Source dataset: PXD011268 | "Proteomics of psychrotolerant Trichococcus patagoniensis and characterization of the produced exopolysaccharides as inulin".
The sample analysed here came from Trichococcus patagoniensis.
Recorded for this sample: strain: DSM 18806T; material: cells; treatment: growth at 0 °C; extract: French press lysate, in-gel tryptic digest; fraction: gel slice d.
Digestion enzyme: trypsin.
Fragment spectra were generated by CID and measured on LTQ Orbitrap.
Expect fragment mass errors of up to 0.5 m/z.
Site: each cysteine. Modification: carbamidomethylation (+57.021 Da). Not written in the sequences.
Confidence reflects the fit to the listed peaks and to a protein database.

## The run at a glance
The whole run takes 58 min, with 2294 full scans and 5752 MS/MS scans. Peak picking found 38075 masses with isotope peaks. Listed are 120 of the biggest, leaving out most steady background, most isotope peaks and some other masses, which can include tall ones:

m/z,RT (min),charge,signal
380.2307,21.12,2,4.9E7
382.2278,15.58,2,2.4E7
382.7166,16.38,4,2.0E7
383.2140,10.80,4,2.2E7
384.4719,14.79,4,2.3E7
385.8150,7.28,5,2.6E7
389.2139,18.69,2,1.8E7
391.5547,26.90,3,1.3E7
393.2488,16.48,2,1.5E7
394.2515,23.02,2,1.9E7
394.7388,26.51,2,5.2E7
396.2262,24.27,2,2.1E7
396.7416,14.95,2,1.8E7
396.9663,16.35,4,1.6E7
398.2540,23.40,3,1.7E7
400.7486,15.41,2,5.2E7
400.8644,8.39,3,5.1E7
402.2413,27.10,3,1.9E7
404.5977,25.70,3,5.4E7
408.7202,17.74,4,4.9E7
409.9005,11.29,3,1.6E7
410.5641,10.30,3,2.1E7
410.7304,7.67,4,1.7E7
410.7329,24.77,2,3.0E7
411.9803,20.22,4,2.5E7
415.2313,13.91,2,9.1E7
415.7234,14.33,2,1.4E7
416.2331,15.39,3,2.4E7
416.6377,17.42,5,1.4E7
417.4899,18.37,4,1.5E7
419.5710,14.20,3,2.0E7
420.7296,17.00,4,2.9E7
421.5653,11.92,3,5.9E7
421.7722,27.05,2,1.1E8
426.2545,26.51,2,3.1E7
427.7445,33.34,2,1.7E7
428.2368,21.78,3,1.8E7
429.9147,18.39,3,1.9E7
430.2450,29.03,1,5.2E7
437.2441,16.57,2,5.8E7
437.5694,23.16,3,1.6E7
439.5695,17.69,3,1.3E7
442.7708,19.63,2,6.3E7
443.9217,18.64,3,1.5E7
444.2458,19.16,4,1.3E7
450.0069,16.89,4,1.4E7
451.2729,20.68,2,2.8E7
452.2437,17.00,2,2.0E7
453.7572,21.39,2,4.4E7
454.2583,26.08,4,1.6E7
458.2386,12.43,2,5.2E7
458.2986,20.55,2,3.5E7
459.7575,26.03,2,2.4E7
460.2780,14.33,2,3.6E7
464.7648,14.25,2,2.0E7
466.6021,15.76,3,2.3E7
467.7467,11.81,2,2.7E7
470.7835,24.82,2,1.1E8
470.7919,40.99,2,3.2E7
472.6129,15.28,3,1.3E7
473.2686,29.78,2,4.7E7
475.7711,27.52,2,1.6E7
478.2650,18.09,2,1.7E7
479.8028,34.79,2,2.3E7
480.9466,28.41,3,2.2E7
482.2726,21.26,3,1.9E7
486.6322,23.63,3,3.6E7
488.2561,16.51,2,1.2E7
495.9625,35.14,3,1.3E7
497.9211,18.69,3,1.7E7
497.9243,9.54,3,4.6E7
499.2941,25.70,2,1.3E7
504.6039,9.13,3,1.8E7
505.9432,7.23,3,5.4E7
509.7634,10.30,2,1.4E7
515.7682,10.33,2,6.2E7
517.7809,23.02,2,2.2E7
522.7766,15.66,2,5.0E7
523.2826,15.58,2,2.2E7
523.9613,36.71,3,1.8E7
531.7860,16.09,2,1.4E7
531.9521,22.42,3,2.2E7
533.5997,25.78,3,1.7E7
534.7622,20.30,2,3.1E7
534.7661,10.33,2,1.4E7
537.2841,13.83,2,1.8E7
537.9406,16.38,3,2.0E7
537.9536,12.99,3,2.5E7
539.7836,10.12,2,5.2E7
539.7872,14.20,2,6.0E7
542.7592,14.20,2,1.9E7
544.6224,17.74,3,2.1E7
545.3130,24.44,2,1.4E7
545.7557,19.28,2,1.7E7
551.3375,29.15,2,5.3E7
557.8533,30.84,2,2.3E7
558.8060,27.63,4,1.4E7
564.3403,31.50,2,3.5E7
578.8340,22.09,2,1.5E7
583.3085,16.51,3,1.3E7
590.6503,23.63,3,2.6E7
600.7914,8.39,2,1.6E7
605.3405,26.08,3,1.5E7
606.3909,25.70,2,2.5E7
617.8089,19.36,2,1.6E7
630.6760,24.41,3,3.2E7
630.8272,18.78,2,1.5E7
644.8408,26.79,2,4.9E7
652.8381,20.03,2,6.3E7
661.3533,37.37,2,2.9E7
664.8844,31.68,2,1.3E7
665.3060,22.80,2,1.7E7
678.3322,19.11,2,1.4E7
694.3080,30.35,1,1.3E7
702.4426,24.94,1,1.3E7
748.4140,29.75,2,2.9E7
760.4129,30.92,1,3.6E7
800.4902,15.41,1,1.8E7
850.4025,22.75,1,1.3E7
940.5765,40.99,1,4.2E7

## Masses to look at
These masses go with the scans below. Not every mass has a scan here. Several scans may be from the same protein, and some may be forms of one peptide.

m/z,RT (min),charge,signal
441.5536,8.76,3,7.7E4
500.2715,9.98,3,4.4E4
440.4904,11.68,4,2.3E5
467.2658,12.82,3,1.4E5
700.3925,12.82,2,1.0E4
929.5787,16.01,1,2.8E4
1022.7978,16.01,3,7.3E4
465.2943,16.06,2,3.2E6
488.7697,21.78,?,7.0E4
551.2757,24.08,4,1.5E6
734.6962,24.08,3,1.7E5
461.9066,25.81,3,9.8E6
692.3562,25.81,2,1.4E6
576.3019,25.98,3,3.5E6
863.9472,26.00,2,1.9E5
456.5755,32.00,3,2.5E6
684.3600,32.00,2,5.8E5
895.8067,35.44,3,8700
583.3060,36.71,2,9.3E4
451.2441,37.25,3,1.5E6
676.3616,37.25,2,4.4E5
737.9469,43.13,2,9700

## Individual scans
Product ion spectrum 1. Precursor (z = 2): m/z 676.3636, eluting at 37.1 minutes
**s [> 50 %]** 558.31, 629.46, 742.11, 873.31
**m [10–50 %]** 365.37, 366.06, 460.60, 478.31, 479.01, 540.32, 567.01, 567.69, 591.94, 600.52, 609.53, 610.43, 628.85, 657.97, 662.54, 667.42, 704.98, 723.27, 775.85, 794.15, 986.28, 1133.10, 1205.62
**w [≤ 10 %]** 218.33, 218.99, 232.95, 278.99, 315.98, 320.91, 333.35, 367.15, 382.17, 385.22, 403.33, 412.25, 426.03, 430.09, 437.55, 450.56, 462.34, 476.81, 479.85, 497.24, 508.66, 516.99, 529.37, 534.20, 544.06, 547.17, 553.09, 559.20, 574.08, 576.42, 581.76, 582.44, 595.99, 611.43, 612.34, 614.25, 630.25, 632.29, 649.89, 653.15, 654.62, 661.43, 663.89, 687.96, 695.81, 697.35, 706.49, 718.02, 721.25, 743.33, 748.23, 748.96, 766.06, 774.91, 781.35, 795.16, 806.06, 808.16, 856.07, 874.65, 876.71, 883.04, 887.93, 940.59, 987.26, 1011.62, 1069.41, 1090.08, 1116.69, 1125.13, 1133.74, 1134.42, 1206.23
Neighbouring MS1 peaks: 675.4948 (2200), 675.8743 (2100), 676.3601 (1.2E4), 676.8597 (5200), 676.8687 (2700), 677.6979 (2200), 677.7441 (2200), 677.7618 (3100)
ID: SMFLMLAPKADK
Chance of being right: 0.99
Annotated peaks:
b_2+ 218.99
y_3-NH3+ 315.98
b_3+ 366.06
b_4+ 479.01
b_4+ isotope 479.85
y_5-H2O+ 540.32
y_5+ 558.31
y_5+ isotope 559.20
y_10++ 567.01
y_6+ 629.46
parent-H2O++ 667.42
b_6+ 723.27
y_7+ 742.11
b_7+ 794.15
b_7+ isotope 795.16
y_8+ 873.31
y_9+ 986.28
y_9+ isotope 987.26
b_11+ 1205.62

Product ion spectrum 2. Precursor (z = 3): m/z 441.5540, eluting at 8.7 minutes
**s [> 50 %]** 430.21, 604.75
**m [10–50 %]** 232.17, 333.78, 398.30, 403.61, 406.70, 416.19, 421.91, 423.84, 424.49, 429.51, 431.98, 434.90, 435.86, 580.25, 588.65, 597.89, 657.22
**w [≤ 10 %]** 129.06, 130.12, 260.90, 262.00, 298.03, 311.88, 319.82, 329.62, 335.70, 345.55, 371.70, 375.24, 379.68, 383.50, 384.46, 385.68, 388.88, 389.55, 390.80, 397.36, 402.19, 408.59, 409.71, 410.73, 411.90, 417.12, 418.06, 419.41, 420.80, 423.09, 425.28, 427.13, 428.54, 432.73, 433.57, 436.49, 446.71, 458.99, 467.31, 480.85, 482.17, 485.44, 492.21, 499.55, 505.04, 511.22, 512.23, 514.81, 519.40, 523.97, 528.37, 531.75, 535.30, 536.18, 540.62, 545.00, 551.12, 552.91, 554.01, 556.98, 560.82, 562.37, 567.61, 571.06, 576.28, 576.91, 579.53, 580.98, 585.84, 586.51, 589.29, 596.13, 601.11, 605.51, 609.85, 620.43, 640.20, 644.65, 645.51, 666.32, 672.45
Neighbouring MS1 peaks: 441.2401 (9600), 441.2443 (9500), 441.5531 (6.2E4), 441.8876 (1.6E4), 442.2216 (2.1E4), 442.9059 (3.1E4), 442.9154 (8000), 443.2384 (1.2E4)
ID: NGAREEFSREK
Chance of being right: 0.99
Annotated peaks:
y_5++ 333.78
y_6++ 398.30
y_3+ 431.98
parent-H2O+++ 435.86
y_4+ 519.40
y_9++ 576.28
b_10++ 588.65
y_10++ 604.75
b_6+ 657.22
y_5+ 666.32

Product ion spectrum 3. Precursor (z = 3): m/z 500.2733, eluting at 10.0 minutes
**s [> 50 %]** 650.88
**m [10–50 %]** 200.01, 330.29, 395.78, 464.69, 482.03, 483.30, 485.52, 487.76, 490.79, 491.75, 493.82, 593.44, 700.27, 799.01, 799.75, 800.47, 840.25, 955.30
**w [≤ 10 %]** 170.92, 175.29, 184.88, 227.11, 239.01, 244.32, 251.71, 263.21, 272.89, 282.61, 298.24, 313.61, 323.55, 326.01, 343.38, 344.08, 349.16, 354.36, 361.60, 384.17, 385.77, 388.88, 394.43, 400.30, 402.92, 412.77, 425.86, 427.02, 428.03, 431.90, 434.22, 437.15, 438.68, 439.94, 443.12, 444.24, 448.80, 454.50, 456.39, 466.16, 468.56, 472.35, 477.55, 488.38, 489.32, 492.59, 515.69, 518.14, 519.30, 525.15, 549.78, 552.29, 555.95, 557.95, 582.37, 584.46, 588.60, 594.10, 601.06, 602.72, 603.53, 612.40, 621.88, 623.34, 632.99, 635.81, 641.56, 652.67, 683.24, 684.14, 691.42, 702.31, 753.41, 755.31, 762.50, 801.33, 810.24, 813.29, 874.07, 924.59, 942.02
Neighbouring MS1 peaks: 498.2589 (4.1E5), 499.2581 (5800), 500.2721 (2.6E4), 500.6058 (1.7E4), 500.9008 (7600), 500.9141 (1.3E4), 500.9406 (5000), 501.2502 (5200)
ID: VVDSRPADDGKAIR
Chance of being right: 0.99
Annotated peaks:
y_6++ 330.29
y_11+++ 395.78
y_11++ 593.44
y_12++ 650.88
y_13++ 700.27
b_8+ 840.25
b_9+ 955.30

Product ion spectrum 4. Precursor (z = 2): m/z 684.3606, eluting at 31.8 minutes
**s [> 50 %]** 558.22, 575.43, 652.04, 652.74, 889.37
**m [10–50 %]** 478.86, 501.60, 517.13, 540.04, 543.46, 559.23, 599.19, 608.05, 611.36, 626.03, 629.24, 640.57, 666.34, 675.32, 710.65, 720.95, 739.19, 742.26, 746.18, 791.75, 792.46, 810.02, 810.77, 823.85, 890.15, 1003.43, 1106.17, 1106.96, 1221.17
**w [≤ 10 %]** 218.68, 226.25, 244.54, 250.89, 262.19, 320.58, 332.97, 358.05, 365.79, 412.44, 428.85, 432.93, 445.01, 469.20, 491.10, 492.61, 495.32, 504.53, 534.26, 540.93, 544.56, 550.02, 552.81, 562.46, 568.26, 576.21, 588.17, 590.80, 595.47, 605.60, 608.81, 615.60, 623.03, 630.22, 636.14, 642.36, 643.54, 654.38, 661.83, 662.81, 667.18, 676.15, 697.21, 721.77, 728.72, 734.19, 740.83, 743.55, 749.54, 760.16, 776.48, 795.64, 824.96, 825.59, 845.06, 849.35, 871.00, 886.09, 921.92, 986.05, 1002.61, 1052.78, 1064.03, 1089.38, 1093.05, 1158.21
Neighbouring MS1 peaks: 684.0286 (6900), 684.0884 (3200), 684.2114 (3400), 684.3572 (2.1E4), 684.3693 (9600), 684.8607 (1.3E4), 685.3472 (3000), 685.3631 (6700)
Compared with scan 1, this peptide measures about 15.99 Da heavier. Shared peaks include that scan's y_5+, y_6+ and y_7+. Shifted by that mass, divided by the ion's charge: scan 1's b_6+ to 739.19, y_8+ to 889.37, y_10++ to 575.43.
ID: SMFLM[Oxidation]LAPKADK
Chance of being right: 0.99
Annotated peaks:
y_3+ 332.97
y_9++ 501.60
y_5+ 558.22
y_5+ isotope 559.23
y_10++ 575.43
b_5-H2O+ 608.05
b_11++ 611.36
b_5+ 626.03
y_6+ 629.24
y_6+ isotope 630.22
parent-H2O++ 675.32
b_6+ 739.19
y_7+ 742.26
y_8+ 889.37
b_10-NH3+ 1089.38

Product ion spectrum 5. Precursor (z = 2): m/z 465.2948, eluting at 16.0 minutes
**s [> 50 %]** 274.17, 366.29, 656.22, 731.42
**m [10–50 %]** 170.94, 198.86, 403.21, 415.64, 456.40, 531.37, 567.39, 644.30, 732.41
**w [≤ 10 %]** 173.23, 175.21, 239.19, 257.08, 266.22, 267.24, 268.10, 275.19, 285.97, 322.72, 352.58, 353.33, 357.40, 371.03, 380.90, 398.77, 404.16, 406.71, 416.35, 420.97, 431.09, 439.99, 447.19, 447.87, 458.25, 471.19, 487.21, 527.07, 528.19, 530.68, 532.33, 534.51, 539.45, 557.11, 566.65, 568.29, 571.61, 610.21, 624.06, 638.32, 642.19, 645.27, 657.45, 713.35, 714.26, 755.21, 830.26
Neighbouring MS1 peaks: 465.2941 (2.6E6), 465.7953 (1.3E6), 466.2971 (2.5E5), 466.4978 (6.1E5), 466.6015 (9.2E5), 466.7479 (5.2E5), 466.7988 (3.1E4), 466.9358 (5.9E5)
ID: VVSLKEVR
Chance of being right: 0.99
Annotated peaks:
a_2+ 170.94
y_1+ 175.21
b_2+ 198.86
y_4++ 266.22
b_3-H2O+ 268.10
y_2+ 274.17
b_3+ 285.97
y_6++ 366.29
y_3+ 403.21
y_3+ isotope 404.16
y_7++ 415.64
parent-H2O++ 456.40
b_5+ 527.07
b_5+ isotope 528.19
y_4+ 531.37
y_4+ isotope 532.33
b_6-H2O+ 638.32
y_5+ 644.30
y_5+ isotope 645.27
b_6+ 656.22
y_6-H2O+ 713.35
y_6+ 731.42
y_6+ isotope 732.41
b_7+ 755.21

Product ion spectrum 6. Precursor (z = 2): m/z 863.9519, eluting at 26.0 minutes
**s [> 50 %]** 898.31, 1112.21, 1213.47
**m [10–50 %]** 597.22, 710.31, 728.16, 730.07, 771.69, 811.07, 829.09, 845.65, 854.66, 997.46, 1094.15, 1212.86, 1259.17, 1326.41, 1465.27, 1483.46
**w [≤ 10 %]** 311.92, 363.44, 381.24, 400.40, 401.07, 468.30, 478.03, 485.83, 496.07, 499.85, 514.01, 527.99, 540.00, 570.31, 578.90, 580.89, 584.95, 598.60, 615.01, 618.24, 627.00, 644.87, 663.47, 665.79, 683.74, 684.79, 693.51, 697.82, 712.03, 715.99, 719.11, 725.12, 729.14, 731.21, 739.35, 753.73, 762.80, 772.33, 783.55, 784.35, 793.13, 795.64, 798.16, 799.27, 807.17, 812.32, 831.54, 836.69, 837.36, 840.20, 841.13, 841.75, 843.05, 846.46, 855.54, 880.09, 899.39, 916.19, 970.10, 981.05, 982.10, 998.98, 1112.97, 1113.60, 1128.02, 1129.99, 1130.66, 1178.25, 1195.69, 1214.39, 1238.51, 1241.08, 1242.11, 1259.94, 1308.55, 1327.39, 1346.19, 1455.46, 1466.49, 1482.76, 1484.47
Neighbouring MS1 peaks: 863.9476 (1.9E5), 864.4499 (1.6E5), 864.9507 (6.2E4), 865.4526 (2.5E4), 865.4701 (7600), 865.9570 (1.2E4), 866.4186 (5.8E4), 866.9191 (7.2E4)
ID: LASELTDVSTIESHPK
Chance of being right: 0.99
Annotated peaks:
b_5-H2O+ 496.07
b_5+ 514.01
y_5+ 597.22
b_6+ 615.01
y_6+ 710.31
b_7-H2O+ 712.03
y_13++ 728.16
b_7+ 730.07
b_7+ isotope 731.21
y_14++ 771.69
y_7+ 811.07
b_8+ 829.09
parent-H2O++ 854.66
y_8+ 898.31
y_8+ isotope 899.39
b_9+ 916.19
y_9+ 997.46
y_10-H2O+ 1094.15
y_10+ 1112.21
y_11+ 1213.47
y_11+ isotope 1214.39
b_12+ 1259.17
y_12-H2O+ 1308.55
y_12+ 1326.41
y_12+ isotope 1327.39
b_14-H2O+ 1465.27
b_14+ 1483.46
b_14+ isotope 1484.47

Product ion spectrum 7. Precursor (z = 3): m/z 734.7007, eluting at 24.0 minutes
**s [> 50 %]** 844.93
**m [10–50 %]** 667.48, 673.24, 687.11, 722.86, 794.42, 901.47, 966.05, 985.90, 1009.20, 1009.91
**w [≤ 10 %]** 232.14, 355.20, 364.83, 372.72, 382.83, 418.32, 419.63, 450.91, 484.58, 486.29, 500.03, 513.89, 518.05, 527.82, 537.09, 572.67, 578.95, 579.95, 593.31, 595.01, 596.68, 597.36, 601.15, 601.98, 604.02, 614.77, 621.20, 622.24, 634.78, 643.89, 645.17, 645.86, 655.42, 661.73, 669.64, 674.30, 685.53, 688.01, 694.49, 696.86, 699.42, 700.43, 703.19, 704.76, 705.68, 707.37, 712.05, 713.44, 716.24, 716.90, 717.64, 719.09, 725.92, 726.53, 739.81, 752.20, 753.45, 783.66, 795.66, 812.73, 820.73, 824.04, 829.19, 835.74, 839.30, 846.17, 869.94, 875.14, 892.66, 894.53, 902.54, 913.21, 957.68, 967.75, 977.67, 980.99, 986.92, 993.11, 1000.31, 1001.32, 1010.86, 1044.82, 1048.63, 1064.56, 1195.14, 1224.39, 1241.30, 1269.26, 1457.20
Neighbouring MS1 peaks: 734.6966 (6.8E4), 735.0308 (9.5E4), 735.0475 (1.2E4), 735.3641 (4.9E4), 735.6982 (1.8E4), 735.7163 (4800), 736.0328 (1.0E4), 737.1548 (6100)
ID: LASELTDVSTIESHPKM[Oxidation]DGR
Chance of being right: 0.99
Annotated peaks:
y_2+ 232.14
b_6-H2O+ 597.36
y_11++ 643.89
y_18-H2O+++ 667.48
y_12++ 687.11
y_14++ 794.42
y_15++ 844.93
y_16++ 901.47
y_17++ 966.05
b_18++ 985.90
y_18++ 1009.91

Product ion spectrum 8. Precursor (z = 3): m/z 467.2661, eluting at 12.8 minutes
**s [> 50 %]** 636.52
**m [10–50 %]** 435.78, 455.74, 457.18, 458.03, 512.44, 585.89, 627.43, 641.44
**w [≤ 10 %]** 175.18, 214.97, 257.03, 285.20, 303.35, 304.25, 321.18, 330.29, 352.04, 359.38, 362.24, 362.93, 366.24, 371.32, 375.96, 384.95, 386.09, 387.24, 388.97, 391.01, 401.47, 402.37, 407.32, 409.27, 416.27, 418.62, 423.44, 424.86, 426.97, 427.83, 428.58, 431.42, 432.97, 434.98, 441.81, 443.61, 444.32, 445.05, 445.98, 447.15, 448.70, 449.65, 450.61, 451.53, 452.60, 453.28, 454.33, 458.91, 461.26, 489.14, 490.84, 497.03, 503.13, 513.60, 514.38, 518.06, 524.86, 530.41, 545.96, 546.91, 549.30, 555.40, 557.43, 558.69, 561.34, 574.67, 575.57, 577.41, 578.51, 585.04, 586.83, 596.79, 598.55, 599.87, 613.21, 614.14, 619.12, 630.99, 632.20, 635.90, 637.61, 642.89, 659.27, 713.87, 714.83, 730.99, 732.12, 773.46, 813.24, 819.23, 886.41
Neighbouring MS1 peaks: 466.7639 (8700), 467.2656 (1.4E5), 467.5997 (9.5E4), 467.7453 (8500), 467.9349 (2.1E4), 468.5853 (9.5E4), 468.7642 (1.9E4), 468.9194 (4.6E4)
ID: KTFHLNEQVKR
Chance of being right: 0.99
Annotated peaks:
y_1+ 175.18
y_2+ 303.35
y_3+ 402.37
b_7++ 435.78
y_7++ 443.61
y_8++ or y_4-H2O+ 512.44
b_4+ 514.38
y_4+ 530.41
y_9++ 585.89
b_5+ 627.43
y_10++ 636.52
y_6+ 773.46

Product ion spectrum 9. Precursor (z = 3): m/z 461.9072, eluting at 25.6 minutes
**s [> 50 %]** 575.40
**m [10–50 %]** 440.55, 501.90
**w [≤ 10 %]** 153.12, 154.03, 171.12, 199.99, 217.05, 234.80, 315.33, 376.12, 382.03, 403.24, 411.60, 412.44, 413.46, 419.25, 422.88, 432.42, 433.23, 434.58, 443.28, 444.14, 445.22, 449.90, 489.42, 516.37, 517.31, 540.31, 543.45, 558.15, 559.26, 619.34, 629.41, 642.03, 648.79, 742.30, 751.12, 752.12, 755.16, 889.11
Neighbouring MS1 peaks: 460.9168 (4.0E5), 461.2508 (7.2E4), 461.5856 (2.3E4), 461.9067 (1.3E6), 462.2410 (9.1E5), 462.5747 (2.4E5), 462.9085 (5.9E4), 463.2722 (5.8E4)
Against scan 4, this peptide measures about 15.99 Da heavier. Shared peaks include that scan's y_5+, y_7+, y_9++ and y_10++. Moved by the same mass: that scan's b_5+ to 642.03, b_6+ to 755.16.
ID: SM[Oxidation]FLM[Oxidation]LAPKADK
Chance of being right: 0.99
Annotated peaks:
b_2+ 234.80
y_6++ 315.33
b_3+ 382.03
y_8++ 445.22
y_9++ 501.90
y_5+ 558.15
y_5+ isotope 559.26
y_10++ 575.40
b_5+ 642.03
y_11++ 648.79
y_7+ 742.30
b_6+ 755.16

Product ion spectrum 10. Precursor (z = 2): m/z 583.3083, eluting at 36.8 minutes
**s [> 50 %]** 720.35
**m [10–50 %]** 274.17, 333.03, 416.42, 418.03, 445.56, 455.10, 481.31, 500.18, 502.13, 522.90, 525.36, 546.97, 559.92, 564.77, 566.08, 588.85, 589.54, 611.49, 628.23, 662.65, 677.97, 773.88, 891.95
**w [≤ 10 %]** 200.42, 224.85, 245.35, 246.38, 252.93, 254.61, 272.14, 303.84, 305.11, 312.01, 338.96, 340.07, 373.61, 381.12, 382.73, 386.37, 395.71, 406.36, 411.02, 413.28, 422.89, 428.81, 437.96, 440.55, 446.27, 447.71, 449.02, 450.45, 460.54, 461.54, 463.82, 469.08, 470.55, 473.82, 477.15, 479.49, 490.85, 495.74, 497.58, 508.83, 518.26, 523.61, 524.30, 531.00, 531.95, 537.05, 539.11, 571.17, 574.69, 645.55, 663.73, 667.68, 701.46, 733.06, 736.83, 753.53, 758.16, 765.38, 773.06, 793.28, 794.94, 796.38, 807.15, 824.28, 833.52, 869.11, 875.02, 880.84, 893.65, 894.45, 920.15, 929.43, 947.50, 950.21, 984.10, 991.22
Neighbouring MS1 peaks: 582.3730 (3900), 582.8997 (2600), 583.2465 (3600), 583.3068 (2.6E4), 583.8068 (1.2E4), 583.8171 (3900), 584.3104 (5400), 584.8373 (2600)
ID: FANIMSEVVR
Chance of being right: 0.99
Annotated peaks:
y_2+ 274.17
a_3+ 305.11
b_3+ 333.03
a_4+ 418.03
b_4+ 446.27
y_4+ 502.13
y_5-H2O+ 571.17
y_6+ 720.35
b_7+ 793.28
y_7+ 833.52
y_8-H2O+ 929.43
y_8+ 947.50

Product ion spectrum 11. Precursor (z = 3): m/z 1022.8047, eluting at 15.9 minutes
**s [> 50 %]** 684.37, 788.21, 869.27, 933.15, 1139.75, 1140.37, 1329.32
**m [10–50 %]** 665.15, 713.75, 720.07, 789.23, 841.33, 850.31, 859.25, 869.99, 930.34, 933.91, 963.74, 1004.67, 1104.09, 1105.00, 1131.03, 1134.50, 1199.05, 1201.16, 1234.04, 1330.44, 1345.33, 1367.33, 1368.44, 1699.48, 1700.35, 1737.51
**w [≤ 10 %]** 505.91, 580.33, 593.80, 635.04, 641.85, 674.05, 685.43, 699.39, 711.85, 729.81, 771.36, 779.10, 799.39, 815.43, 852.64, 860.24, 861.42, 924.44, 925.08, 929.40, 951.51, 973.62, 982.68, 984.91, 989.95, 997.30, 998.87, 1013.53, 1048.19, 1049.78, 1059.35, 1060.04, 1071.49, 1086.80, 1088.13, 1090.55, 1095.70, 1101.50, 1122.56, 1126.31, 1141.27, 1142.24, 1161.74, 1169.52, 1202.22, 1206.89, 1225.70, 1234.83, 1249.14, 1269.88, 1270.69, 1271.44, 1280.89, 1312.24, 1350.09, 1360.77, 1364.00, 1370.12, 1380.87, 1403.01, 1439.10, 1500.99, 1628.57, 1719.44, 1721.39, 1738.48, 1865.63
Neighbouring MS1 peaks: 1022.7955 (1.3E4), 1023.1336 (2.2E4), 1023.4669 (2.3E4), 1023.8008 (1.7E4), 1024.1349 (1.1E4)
ID: KAEQAAAESSDIQPSDAPPNEAAPGKEDNE
Chance of being right: 0.99
Annotated peaks:
y_4+ 505.91
b_13++ 665.15
y_6-NH3+ 674.05
y_13++ 684.37
b_14++ 713.75
y_14++ 720.07
y_7+ 788.21
y_7+ isotope 789.23
b_17-H2O++ 841.33
b_17++ 850.31
y_8+ 859.25
y_8+ isotope 860.24
y_17++ 869.27
y_9+ 930.34
y_18++ 933.15
y_19++ 989.95
b_20++ 1004.67
y_10+ 1059.35
b_11+ 1088.13
b_22-NH3++ or b_22-H2O++ 1095.70
b_22++ 1104.09
b_23-H2O++ 1131.03
y_22++ 1134.50
b_23++ 1140.37
y_23++ 1199.05
b_12+ 1201.16
b_12+ isotope 1202.22
y_25++ 1269.88
b_26++ 1280.89
b_13+ 1329.32
b_13+ isotope 1330.44
b_27++ 1345.33
y_13+ 1367.33
y_13+ isotope 1368.44
b_28++ 1403.01
b_16+ 1628.57
b_17+ 1699.48
b_17+ isotope 1700.35
y_17+ 1737.51
y_17+ isotope 1738.48
y_18+ 1865.63

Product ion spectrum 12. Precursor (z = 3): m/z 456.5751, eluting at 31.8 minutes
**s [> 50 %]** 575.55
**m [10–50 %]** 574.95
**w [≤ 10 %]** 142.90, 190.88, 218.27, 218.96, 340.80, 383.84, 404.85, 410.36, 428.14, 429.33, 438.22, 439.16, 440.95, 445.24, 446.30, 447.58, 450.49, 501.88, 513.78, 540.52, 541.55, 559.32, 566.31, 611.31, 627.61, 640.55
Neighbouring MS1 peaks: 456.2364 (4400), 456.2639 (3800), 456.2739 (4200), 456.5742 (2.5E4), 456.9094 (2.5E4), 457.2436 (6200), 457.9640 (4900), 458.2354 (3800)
Against scan 9, the neutral mass is about 16.00 Da lighter. Recurring here: that scan's y_9++ and y_10++. Moved by the same mass: scan 9's b_2+ to 218.96.
ID: SMFLM[Oxidation]LAPKADK
Chance of being right: 0.90
Annotated peaks:
b_2+ 218.96
y_9++ 501.88
y_10++ 575.55

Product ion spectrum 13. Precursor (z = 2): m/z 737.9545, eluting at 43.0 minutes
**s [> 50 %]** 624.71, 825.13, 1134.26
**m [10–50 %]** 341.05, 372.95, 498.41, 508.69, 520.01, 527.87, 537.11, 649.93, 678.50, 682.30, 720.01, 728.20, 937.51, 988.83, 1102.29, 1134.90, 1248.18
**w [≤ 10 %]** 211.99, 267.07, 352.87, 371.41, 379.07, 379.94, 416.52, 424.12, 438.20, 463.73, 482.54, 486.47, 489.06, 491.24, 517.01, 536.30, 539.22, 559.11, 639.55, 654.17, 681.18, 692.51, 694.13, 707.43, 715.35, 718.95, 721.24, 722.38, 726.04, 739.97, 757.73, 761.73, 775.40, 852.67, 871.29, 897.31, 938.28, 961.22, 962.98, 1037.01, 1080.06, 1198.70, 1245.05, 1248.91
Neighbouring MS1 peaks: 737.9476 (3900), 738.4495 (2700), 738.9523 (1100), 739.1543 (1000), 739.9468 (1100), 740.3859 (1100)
ID: IINPVLPIELPEK
Chance of being right: 0.99
Annotated peaks:
b_3+ 341.05
y_3+ 372.95
b_4+ 438.20
b_5-NH3+ 520.01
b_5+ 537.11
y_11++ 624.71
b_6+ 649.93
y_12++ 681.18
y_6+ 728.20
y_7+ 825.13
b_10+ 1102.29
y_10+ 1134.26

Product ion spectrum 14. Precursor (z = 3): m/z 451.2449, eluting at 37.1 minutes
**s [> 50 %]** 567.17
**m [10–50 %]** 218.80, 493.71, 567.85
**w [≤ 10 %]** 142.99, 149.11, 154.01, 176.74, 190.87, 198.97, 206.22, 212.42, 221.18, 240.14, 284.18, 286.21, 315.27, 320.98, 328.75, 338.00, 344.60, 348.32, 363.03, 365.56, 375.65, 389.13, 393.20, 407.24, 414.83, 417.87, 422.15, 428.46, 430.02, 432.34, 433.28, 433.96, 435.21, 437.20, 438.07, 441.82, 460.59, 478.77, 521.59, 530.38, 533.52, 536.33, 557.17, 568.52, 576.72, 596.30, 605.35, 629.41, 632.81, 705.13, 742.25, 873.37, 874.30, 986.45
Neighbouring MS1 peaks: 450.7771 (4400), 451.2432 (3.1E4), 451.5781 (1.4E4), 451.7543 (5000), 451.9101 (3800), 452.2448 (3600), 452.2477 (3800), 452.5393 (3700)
Same neutral mass as scan 1, in a different charge state and at about the same time. Recurring here: scan 1's b_2+, y_8+, y_9+ and y_10++.
ID: SMFLMLAPKADK
Chance of being right: 0.99
Annotated peaks:
a_2+ 190.87
b_2+ 218.80
b_4++ 240.14
y_9++ 493.71
y_10++ 567.17
y_8+ 873.37
y_8+ isotope 874.30
y_9+ 986.45

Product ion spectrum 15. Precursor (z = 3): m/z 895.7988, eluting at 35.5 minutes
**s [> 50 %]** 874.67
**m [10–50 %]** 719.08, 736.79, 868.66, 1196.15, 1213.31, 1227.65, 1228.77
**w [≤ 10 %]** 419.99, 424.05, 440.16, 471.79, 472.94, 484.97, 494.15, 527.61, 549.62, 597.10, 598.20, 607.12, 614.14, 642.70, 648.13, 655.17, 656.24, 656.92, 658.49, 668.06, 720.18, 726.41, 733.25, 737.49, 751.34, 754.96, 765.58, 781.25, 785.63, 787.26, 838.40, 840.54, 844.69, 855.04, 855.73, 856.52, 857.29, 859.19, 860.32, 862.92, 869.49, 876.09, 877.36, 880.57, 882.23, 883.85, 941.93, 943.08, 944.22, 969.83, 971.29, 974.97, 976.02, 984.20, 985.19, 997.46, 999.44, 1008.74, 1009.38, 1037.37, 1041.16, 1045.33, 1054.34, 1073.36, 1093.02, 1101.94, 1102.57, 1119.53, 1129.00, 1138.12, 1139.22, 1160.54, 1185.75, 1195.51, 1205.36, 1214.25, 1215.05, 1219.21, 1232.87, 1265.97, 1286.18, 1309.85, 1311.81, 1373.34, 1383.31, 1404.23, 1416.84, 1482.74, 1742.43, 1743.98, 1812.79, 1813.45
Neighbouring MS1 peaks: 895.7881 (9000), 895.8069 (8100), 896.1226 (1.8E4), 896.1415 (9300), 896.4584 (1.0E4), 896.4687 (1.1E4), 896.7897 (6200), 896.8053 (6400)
ID: VLDRLASELTDVSTIESHPKM[Oxidation]DGR
Chance of being right: 0.99
Annotated peaks:
b_5+ 597.10
b_11++ 607.12
b_6+ 668.06
y_6+ 719.08
y_6+ isotope 720.18
y_13++ 736.79
b_7+ 754.96
y_15++ 844.69
y_8+ 943.08
y_8+ isotope 944.22
b_9+ 997.46
y_18++ 1009.38
b_11-NH3+ 1196.15
b_11+ 1213.31
b_11+ isotope 1214.25
b_22++ 1227.65
y_11+ 1286.18
y_12+ 1373.34

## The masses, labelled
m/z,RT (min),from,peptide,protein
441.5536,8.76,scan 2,NGAREEFSREK,nrdR
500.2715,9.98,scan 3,VVDSRPADDGKAIR,nrdR
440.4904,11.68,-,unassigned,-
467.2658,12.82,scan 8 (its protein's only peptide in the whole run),KTFHLNEQVKR,Putative enzyme in amino acid metabolism (A0A2T5IR93) (rests on one peptide)
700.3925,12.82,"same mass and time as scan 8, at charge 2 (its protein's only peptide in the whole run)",KTFHLNEQVKR,Putative enzyme in amino acid metabolism (A0A2T5IR93) (rests on one peptide)
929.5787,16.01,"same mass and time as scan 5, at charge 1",VVSLKEVR,infC
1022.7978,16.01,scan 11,KAEQAAAESSDIQPSDAPPNEAAPGKEDNE,nrdR
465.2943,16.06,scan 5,VVSLKEVR,infC
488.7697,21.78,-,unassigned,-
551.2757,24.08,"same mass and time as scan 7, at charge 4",LASELTDVSTIESHPKM[Oxidation]DGR,infC
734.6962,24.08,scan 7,LASELTDVSTIESHPKM[Oxidation]DGR,infC
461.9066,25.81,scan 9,SM[Oxidation]FLM[Oxidation]LAPKADK,infC
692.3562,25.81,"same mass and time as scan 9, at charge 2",SM[Oxidation]FLM[Oxidation]LAPKADK,infC
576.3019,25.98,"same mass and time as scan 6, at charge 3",LASELTDVSTIESHPK,infC
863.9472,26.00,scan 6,LASELTDVSTIESHPK,infC
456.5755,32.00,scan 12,SMFLM[Oxidation]LAPKADK,infC
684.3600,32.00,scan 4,SMFLM[Oxidation]LAPKADK,infC
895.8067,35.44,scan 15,VLDRLASELTDVSTIESHPKM[Oxidation]DGR,infC
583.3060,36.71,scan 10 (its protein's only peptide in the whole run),FANIMSEVVR,purQ (rests on one peptide)
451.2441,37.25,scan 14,SMFLMLAPKADK,infC
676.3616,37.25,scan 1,SMFLMLAPKADK,infC
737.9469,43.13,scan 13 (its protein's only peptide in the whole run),IINPVLPIELPEK,Uncharacterized protein YjbI with pentapeptide repeats (A0A2T5IDT2) (rests on one peptide)

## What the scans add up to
- Scans 1, 4, 5, 6, 7, 9, 12, 14 and 15: 5 peptides of Translation initiation factor IF-3 (infC, A0A2T5IQY1). These scans cover residues 78-85 and 132-167 of its 167 residues.
- Scans 2, 3 and 11: 3 peptides of Transcriptional repressor NrdR (nrdR, A0A2T5IQZ1). These scans cover residues 13-26, 55-65 and 151-180 of its 180 residues.